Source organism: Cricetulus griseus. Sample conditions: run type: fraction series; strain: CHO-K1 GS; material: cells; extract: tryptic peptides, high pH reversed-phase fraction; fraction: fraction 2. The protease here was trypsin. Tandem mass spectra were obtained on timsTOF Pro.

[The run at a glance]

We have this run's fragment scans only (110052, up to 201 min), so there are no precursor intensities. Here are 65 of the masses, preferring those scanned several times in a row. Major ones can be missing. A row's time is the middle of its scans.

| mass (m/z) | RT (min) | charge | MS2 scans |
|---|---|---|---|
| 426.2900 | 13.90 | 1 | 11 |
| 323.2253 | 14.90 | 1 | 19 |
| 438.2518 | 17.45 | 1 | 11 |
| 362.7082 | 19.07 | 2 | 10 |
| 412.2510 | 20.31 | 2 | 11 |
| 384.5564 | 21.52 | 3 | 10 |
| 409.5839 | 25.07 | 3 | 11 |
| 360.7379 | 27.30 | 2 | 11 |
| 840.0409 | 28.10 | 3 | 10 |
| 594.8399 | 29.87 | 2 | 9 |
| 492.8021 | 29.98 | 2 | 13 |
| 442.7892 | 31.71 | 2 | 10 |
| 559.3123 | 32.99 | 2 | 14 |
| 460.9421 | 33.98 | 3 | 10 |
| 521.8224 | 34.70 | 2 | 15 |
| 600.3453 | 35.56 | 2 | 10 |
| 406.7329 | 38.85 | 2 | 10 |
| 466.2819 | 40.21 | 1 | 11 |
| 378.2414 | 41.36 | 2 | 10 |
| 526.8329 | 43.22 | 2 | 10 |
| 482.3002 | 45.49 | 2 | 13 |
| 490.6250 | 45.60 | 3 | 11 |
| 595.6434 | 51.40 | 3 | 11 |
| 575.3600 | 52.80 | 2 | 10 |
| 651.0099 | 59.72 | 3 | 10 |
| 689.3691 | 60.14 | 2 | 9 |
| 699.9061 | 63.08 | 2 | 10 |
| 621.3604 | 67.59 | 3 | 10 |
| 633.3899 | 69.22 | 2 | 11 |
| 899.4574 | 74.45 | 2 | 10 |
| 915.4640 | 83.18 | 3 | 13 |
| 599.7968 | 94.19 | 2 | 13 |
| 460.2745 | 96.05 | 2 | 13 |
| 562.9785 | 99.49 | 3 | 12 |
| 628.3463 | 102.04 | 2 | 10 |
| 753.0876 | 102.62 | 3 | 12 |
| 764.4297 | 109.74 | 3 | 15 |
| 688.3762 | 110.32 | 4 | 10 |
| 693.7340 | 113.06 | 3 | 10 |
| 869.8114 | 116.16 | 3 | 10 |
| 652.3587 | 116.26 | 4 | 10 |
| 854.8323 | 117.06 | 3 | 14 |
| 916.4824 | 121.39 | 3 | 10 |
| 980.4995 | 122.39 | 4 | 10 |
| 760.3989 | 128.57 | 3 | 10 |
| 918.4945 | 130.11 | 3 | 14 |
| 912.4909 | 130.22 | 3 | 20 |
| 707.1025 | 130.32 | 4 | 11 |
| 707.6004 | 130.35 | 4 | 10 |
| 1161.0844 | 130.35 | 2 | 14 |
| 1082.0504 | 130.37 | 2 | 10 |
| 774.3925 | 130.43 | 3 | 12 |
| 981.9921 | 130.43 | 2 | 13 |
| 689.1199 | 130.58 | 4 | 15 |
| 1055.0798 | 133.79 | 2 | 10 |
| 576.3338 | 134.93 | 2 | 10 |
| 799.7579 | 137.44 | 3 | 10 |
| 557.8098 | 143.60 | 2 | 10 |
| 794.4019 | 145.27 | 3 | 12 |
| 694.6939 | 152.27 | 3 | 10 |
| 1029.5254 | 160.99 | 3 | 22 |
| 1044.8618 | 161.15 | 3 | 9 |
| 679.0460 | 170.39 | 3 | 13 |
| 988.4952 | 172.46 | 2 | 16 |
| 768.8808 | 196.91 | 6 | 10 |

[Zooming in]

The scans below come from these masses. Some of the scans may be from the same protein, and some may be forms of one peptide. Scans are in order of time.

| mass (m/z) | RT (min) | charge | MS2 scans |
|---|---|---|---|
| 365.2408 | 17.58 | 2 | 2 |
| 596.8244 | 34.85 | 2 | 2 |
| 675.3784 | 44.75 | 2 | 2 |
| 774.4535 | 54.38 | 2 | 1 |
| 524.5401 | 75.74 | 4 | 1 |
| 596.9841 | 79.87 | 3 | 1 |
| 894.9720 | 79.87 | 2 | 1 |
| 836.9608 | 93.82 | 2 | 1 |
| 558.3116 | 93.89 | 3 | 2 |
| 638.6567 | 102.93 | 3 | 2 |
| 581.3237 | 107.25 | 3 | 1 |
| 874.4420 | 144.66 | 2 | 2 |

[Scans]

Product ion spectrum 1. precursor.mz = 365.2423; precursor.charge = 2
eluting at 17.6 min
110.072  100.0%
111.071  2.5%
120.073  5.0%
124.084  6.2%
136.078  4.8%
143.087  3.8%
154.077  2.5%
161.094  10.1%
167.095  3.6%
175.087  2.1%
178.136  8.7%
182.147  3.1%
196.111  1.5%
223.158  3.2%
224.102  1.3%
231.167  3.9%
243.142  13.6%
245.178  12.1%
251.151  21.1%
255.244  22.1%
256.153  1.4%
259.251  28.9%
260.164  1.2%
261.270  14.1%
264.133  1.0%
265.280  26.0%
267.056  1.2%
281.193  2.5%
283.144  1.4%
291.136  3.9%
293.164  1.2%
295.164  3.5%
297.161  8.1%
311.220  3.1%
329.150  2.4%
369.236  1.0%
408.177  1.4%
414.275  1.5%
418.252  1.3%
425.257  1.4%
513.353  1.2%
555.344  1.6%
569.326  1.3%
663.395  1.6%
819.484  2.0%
Candidate: no confident match

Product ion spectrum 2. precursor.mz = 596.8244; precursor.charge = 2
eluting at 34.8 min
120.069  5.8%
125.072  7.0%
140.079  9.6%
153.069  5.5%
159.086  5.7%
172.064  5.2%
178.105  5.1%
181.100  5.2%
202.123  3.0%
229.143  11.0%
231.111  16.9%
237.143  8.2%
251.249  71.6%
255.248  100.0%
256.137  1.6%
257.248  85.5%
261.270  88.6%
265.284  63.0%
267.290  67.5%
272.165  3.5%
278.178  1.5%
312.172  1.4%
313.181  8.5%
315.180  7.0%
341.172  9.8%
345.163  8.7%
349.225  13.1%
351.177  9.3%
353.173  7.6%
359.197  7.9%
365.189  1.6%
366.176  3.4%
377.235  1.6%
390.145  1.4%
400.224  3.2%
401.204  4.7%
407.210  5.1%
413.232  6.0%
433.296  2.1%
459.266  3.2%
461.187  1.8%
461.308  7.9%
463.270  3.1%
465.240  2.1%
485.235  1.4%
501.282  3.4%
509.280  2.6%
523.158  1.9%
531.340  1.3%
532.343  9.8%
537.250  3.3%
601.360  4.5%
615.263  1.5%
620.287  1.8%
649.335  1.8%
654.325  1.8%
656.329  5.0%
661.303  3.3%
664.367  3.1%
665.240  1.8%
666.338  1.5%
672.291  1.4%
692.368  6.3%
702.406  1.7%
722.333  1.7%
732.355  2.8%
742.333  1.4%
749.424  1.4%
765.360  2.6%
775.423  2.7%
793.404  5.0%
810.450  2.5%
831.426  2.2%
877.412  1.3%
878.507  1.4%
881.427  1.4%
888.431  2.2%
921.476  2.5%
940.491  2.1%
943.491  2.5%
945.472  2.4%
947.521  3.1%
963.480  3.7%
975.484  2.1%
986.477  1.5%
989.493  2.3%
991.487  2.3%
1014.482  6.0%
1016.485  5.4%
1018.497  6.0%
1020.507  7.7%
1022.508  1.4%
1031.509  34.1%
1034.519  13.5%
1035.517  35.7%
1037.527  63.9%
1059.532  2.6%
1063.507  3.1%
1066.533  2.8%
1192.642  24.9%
Candidate: (tmtpro)-GVAC(cam)TQPR (prob. 90%)
Source protein: ATP-dependent RNA helicase DHX15 (Dhx15, A0A3L7INC4)
Annotated peaks:
ion	m/z
y3+	400.224
y4+	501.282
y5+	661.303
y6+	732.355
y7+	831.426
b2+	461.308
b3+	532.343
b4+	692.368
b5+	793.404
b6+	921.476
y7-H2O++	407.210
b5-H2O+	775.423
parent+	1192.642

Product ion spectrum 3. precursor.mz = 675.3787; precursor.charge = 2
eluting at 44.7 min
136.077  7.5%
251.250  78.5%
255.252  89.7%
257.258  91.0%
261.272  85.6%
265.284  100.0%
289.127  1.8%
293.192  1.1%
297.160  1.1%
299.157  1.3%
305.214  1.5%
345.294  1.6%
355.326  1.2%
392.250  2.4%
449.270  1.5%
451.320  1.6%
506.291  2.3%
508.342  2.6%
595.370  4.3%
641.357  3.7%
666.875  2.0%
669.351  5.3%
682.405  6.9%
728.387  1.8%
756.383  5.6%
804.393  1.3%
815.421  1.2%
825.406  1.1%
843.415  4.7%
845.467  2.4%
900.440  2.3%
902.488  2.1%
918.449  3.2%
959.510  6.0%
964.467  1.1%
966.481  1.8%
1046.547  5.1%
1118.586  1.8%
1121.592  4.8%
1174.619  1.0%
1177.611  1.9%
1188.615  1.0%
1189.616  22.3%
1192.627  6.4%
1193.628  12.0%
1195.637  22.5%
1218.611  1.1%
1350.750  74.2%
Candidate: unassigned
A peptide near this m/z would explain some peaks: (tmtpro)-SGGYSSGK(tmtpro) (2+, m/z 675.88): b2+ 449.270, y1+ 451.320, b3+ 506.291, y2+ 508.342, y3+ 595.370, b4+ 669.351, y4+ 682.405, b5+ 756.383, b6+ 843.415, y5+ 845.467, b7+ 900.440, y6+ 902.488, y7+ 959.510

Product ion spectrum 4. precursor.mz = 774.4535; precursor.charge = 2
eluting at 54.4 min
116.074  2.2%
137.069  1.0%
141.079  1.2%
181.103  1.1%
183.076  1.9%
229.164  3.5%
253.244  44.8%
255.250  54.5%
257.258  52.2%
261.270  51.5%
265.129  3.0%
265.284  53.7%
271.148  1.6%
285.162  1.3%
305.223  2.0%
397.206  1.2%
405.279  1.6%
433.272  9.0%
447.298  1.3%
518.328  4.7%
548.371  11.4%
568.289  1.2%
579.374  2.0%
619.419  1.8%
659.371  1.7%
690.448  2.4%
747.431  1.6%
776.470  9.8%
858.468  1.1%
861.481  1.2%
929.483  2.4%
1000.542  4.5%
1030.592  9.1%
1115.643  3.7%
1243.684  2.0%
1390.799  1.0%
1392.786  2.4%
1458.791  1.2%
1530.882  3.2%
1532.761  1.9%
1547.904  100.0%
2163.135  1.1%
Candidate: (tmtpro)-QPEAQAAPK(tmtpro) (prob. 90%)
Source protein: Coiled-coil domain containing 137 (Ccdc137, A0A3L7H9Y5)
Annotated peaks:
ion	m/z
y2+	548.371
y3+	619.419
y4+	690.448
y8+	1115.643
b1+	433.272
b3+	659.371
b5+	858.468
b7+	1000.542
a1+	405.279
parent+	1547.904

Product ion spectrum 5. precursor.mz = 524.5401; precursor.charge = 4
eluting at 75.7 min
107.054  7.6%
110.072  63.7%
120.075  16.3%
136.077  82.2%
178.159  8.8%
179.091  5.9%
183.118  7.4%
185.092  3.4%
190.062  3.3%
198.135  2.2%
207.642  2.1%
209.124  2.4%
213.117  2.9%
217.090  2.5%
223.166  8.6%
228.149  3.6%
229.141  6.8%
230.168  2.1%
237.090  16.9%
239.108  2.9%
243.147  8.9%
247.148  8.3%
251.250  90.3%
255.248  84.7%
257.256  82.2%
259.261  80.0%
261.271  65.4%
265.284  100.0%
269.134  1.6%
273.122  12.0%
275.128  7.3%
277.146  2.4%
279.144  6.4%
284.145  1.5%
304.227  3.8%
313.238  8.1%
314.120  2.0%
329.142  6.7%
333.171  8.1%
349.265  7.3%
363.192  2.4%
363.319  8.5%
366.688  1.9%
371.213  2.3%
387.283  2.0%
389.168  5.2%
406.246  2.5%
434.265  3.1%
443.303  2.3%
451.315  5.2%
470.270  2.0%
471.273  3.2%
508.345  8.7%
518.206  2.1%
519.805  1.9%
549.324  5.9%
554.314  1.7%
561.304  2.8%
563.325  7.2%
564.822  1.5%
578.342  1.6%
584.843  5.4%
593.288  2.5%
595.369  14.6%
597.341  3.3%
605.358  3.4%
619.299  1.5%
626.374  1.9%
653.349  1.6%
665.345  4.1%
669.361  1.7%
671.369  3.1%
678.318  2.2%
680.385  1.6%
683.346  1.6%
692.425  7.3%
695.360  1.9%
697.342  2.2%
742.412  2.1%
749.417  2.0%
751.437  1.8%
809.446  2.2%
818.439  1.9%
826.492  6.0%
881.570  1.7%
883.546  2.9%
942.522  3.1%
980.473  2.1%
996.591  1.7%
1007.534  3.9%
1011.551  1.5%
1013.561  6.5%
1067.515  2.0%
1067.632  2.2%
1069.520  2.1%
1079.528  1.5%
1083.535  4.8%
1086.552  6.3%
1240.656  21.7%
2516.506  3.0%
Candidate: (tmtpro)-HRLDLGEDYPSGK(tmtpro) (prob. 99%)
Source protein: ATP-dependent RNA helicase DHX15 (Dhx15, A0A3L7INC4)
Annotated peaks:
ion	m/z
y1+	451.315
y2+	508.345
y3+	595.369
y4+	692.425
b4+	826.492
b6+	996.591
b7++	563.325
b8+	1240.656
y3-NH3+	578.342
y12-H2O++	818.439
b4-NH3+	809.446
b7-H2O++	554.314
immonium H	110.072
immonium Y	136.077

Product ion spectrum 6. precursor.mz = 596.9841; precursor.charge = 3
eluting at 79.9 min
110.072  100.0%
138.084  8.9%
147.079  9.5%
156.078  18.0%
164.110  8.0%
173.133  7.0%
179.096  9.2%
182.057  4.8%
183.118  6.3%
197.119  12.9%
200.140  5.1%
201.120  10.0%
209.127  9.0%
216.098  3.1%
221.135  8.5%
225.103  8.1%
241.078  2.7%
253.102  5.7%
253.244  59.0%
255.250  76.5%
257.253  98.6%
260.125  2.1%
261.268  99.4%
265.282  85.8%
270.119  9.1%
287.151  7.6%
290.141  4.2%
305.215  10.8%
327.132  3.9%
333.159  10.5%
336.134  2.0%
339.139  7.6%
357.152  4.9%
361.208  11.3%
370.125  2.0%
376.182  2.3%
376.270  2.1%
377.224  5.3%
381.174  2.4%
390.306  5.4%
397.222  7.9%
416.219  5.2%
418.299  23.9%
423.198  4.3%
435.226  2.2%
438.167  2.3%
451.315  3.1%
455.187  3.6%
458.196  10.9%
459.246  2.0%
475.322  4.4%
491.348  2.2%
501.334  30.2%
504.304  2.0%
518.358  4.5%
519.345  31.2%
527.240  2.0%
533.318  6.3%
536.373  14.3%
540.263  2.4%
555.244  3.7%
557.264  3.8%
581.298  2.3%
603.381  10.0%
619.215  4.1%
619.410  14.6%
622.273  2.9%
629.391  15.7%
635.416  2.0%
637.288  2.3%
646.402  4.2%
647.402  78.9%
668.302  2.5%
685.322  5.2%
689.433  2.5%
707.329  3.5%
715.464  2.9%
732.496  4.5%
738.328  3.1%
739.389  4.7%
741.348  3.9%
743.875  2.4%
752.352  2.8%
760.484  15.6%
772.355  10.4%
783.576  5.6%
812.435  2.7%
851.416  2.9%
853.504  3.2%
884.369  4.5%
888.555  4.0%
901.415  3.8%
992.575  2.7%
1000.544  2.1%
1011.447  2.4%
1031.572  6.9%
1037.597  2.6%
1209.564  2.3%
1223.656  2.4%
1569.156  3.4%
Candidate: (tmtpro)-LTQIQESQVTSHN (prob. 99%)
Source protein: RNA polymerase-associated protein RTF1 homolog (Rtf1, A0A8C2M4A2)
Annotated peaks:
ion	m/z
y2+	270.119
y3+	357.152
y4+	458.196
y5+	557.264
y6+	685.322
y7+	772.355
y8+	901.415
b1+	418.299
b2+	519.345
b3+	647.402
b4+	760.484
b5+	888.555
y3-H2O+	339.139
y6-NH3+	668.302
y8-NH3+	884.369
y9-H2O+	1011.447
b2-H2O+	501.334
b3-H2O+	629.391
b6-NH3+	1000.544
a1+	390.306
a2+	491.348
a3+	619.410
a4+	732.496
immonium H	110.072
intact tag	305.215

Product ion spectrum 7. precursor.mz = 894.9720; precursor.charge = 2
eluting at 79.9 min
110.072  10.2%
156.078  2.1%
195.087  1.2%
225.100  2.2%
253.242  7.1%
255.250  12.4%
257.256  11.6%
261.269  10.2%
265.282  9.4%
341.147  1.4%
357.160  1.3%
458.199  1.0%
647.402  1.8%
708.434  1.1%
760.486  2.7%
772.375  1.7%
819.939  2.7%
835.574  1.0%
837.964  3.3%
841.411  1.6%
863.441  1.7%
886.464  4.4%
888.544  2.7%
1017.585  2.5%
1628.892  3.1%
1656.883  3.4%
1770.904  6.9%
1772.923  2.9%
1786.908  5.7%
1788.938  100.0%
Same neutral mass as scan 6, in a different charge state and at about the same time. Recurring here: scan 6's b3+, b4+, b5+ and y4+.
Candidate: (tmtpro)-LTQIQESQVTSHN (prob. 90%)
Source protein: RNA polymerase-associated protein RTF1 homolog (Rtf1, A0A8C2M4A2)
Annotated peaks:
ion	m/z
y4+	458.199
b3+	647.402
b4+	760.486
b5+	888.544
b6+	1017.585
b12+	1656.883
b12-H2O++	819.939
a12+	1628.892
parent-NH3++	886.464
parent+	1788.938
immonium H	110.072

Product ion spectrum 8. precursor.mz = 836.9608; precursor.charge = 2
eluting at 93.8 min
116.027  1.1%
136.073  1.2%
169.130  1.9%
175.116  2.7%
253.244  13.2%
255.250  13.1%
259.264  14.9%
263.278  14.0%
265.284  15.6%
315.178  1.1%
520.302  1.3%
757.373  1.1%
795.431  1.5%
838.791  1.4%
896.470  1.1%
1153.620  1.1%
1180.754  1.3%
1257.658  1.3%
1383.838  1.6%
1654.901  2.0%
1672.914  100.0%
Candidate: (tmtpro)-SQPVSLPEELNR (prob. 90%)
Source protein: RNA polymerase-associated protein RTF1 homolog (Rtf1, A0A8C2M4A2)
Annotated peaks:
ion	m/z
y1+	175.116
y6+	757.373
y10+	1153.620
b2+	520.302
parent+	1672.914

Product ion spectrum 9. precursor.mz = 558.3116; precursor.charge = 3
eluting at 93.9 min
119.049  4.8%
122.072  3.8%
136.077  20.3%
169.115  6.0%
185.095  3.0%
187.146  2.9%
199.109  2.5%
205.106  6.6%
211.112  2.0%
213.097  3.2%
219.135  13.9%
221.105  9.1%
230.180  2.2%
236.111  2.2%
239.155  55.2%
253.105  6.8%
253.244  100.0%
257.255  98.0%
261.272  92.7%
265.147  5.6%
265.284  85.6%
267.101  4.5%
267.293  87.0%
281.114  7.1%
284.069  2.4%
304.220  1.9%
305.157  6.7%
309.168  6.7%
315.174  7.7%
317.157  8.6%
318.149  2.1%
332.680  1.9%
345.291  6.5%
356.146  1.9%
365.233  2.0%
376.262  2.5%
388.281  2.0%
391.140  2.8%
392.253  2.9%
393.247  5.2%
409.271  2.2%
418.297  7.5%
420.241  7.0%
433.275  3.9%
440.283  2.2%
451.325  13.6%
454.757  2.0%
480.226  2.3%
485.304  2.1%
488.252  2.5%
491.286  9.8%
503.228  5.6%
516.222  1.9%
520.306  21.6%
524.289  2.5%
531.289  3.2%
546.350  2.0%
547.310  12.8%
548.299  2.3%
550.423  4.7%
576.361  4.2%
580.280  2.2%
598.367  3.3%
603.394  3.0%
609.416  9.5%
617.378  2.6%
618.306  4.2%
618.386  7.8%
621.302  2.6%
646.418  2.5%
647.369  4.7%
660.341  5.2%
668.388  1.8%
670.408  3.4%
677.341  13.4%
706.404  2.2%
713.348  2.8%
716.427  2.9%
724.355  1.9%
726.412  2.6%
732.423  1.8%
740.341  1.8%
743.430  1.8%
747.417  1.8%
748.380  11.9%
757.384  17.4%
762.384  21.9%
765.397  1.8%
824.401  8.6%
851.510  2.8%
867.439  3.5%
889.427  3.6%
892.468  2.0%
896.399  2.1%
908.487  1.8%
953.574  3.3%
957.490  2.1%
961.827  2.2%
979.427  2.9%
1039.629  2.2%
Candidate: (tmtpro)-SQPVSLPEELNR (prob. 90%)
Source protein: RNA polymerase-associated protein RTF1 homolog (Rtf1, A0A8C2M4A2)
Annotated peaks:
ion	m/z
y4+	531.289
y6+	757.384
b2+	520.306
b4+	716.427

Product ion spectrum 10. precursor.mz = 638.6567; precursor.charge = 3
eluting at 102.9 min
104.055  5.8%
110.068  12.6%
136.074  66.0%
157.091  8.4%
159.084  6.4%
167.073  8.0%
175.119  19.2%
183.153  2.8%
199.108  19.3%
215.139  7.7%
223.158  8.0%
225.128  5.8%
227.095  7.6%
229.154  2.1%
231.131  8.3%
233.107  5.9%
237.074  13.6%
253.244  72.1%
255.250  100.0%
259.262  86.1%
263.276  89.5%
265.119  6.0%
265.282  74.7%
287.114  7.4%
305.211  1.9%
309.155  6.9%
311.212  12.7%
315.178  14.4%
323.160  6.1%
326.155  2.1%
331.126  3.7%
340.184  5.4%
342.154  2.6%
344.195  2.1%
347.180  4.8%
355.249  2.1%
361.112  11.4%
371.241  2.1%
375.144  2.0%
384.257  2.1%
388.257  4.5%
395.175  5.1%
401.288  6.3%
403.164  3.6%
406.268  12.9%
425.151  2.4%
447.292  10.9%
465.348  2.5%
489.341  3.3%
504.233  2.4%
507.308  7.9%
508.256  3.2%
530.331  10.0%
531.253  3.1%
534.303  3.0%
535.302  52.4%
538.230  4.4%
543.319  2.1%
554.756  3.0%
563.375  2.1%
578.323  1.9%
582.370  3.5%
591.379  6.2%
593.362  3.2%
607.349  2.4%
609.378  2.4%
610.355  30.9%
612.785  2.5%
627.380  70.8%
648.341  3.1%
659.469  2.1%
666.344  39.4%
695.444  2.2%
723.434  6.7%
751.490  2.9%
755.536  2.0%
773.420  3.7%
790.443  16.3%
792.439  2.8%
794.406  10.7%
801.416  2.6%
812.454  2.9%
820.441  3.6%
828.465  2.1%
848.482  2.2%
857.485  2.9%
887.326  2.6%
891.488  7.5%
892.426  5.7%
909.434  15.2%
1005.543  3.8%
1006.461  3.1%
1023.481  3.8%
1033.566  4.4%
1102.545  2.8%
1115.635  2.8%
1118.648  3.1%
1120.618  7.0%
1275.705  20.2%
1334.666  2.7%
Candidate: (tmtpro)-TEMQDNTYPEILR (prob. 99%)
Source protein: ATP-dependent RNA helicase DHX15 (Dhx15, A0A3L7INC4)
Annotated peaks:
ion	m/z
y1+	175.119
y3+	401.288
y4+	530.331
y5+	627.380
y6+	790.443
y7+	891.488
y8+	1005.543
b1+	406.268
b2+	535.302
b3+	666.344
b4+	794.406
b5+	909.434
b6+	1023.481
y3-NH3+	384.257
y5-H2O+	609.378
y5-NH3+	610.355
y6-NH3+	773.420
y9-H2O+	1102.545
b3-H2O+	648.341
b6-NH3+	1006.461
a2+	507.308
int DNT	331.126
immonium M	104.055
immonium Y	136.074

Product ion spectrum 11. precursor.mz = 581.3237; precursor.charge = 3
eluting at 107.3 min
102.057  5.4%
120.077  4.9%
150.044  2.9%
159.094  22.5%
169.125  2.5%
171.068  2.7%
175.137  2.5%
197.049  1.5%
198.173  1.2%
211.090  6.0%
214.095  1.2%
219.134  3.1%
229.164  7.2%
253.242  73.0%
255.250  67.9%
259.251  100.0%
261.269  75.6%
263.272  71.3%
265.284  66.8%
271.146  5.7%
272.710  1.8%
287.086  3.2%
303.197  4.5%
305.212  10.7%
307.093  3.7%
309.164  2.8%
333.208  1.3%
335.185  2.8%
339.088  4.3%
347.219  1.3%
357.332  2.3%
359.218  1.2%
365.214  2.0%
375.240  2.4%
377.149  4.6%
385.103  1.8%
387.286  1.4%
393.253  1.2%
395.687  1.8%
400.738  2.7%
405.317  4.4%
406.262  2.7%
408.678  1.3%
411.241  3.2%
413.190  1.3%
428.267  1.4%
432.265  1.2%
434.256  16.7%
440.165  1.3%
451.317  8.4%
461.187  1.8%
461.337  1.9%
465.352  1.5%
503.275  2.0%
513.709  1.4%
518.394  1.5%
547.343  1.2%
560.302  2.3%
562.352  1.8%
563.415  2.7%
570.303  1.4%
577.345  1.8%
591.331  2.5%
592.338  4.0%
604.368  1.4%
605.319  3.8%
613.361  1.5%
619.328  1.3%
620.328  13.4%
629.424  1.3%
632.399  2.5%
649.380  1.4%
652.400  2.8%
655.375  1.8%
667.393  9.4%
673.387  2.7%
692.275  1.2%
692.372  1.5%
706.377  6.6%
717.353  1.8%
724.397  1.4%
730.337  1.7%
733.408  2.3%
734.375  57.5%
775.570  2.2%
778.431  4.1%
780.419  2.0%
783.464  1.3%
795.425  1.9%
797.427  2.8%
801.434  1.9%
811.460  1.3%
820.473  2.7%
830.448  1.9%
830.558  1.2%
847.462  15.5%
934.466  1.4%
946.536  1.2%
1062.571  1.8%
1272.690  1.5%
Candidate: (tmtpro)-EWNIVESEK(tmtpro) (prob. 99%)
Source protein: RNA polymerase-associated protein RTF1 homolog (Rtf1, A0A8C2M4A2)
Annotated peaks:
ion	m/z
y1+	451.317
y3+	667.393
b1+	434.256
b2+	620.328
b3+	734.375
b4+	847.462
b5+	946.536
y2-H2O+	562.352
y3-H2O+	649.380
y4-H2O+	778.431
b3-NH3+	717.353
b4-NH3+	830.448
a1+	406.262
a2+	592.338
a3+	706.377
immonium W	159.094
intact tag	305.212

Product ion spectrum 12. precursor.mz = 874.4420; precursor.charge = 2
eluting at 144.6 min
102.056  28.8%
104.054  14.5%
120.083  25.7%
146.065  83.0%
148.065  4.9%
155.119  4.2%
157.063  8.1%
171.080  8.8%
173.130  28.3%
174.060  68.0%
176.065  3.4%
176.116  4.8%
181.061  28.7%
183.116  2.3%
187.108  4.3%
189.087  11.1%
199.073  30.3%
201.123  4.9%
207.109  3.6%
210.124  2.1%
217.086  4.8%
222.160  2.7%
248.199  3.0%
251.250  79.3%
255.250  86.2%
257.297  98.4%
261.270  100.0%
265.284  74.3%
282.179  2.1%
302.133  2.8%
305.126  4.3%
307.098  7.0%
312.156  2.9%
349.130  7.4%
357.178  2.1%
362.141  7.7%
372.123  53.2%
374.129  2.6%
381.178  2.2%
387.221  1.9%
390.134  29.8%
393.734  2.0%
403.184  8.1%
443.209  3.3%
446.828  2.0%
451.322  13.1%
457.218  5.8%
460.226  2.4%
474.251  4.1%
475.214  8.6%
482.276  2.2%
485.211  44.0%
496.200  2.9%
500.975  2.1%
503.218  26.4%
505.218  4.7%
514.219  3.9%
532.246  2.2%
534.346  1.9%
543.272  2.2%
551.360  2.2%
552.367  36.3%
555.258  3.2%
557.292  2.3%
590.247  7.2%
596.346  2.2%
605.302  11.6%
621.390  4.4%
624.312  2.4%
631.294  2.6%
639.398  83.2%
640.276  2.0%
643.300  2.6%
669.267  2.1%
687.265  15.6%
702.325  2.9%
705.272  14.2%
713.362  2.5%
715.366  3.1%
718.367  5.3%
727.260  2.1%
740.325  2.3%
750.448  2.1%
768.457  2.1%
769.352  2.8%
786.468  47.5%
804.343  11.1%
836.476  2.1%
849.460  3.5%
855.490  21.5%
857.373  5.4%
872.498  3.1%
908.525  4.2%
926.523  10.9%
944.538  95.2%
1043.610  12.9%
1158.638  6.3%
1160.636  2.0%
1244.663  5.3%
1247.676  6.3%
Candidate: (ac)-MESLSDVASFSTK(tmtpro) (prob. 99%)
Source protein: StAR-related lipid transfer protein 4 (A0A8C2M5T9)
Annotated peaks:
ion	m/z
y1+	451.322
y2+	552.367
y3+	639.398
y4+	786.468
y6+	944.538
y7+	1043.610
y8+	1158.638
b1+	174.060
b3+	390.134
b4+	503.218
b5+	590.247
b6+	705.272
b7+	804.343
y3-H2O+	621.390
y4-H2O+	768.457
y5-H2O+	855.490
y6-H2O+	926.523
b3-H2O+	372.123
b4-H2O+	485.211
b6-H2O+	687.265
b8-H2O+	857.373
a1+	146.065
a3+	362.141
int SL-CO	173.130
int ST	189.087
int SL	201.123
int SDV	302.133
int SLSD	403.184
immonium E	102.056
immonium M	104.054
immonium F	120.083

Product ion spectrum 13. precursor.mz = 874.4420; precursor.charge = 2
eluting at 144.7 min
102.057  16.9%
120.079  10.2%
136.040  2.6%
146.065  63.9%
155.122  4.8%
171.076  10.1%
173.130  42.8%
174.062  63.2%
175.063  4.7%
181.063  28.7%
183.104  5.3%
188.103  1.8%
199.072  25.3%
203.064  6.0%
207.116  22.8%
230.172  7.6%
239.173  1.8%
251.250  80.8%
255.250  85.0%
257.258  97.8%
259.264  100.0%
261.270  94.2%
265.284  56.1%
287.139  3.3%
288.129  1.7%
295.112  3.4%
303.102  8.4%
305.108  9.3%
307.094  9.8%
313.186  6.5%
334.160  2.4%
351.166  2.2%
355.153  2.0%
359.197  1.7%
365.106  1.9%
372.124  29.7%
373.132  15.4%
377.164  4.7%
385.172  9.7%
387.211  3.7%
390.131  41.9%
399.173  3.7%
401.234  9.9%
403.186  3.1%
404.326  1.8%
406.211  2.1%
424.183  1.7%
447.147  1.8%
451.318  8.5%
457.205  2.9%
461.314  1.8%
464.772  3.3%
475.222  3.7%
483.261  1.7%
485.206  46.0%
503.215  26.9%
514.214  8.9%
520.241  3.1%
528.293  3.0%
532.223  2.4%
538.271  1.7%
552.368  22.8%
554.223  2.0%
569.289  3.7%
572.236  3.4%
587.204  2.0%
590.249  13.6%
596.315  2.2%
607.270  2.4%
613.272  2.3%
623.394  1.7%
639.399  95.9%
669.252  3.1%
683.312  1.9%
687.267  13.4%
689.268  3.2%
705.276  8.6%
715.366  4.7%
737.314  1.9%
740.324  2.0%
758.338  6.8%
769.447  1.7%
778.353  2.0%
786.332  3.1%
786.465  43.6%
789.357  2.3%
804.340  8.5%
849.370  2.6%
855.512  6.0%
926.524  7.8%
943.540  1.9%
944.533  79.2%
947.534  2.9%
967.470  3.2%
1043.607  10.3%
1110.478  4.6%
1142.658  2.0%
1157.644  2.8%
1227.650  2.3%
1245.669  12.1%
The same precursor as scan 12 and at about the same time. Shared peaks include scan 12's b6+, b7+, y1+, y2+, y3+, y4+, y6+ and y7+.
Candidate: (ac)-MESLSDVASFSTK(tmtpro) (prob. 99%)
Source protein: StAR-related lipid transfer protein 4 (A0A8C2M5T9)
Annotated peaks:
ion	m/z
y1+	451.318
y2+	552.368
y3+	639.399
y4+	786.465
y6+	944.533
y7+	1043.607
y9+	1245.669
b2+	303.102
b3+	390.131
b4+	503.215
b5+	590.249
b6+	705.276
b7+	804.340
y4-NH3+	769.447
y6-H2O+	926.524
y9-H2O+	1227.650
b3-H2O+	372.124
b4-H2O+	485.206
b5-H2O+	572.236
b6-H2O+	687.267
b7-H2O+	786.332
a1+	146.065
a4+	475.222
immonium F	120.079

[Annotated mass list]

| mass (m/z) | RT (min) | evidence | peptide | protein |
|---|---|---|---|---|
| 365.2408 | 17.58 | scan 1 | unlabelled | - |
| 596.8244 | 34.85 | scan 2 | (tmtpro)-GVAC(cam)TQPR | Dhx15 |
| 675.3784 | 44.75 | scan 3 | unlabelled | - |
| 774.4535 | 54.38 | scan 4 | (tmtpro)-QPEAQAAPK(tmtpro) | Ccdc137 |
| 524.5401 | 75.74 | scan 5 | (tmtpro)-HRLDLGEDYPSGK(tmtpro) | Dhx15 |
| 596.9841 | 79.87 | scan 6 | (tmtpro)-LTQIQESQVTSHN | Rtf1 |
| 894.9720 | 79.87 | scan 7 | (tmtpro)-LTQIQESQVTSHN | Rtf1 |
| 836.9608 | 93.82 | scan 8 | (tmtpro)-SQPVSLPEELNR | Rtf1 |
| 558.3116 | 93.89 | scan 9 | (tmtpro)-SQPVSLPEELNR | Rtf1 |
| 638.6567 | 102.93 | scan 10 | (tmtpro)-TEMQDNTYPEILR | Dhx15 |
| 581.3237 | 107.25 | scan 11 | (tmtpro)-EWNIVESEK(tmtpro) | Rtf1 |
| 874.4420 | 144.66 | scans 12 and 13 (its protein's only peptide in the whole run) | (ac)-MESLSDVASFSTK(tmtpro) | StAR-related lipid transfer protein 4 (A0A8C2M5T9) (rests on one peptide) |

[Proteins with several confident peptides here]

- Scans 2, 5 and 10: 3 peptides of ATP-dependent RNA helicase DHX15 (Dhx15, A0A3L7INC4). These scans cover residues 5-17, 187-194 and 492-504 of its 795 residues.
- Scans 6, 7, 8, 9 and 11: 3 peptides of RNA polymerase-associated protein RTF1 homolog (Rtf1, A0A8C2M4A2). These scans cover residues 254-266, 352-363 and 571-579 of its 712 residues.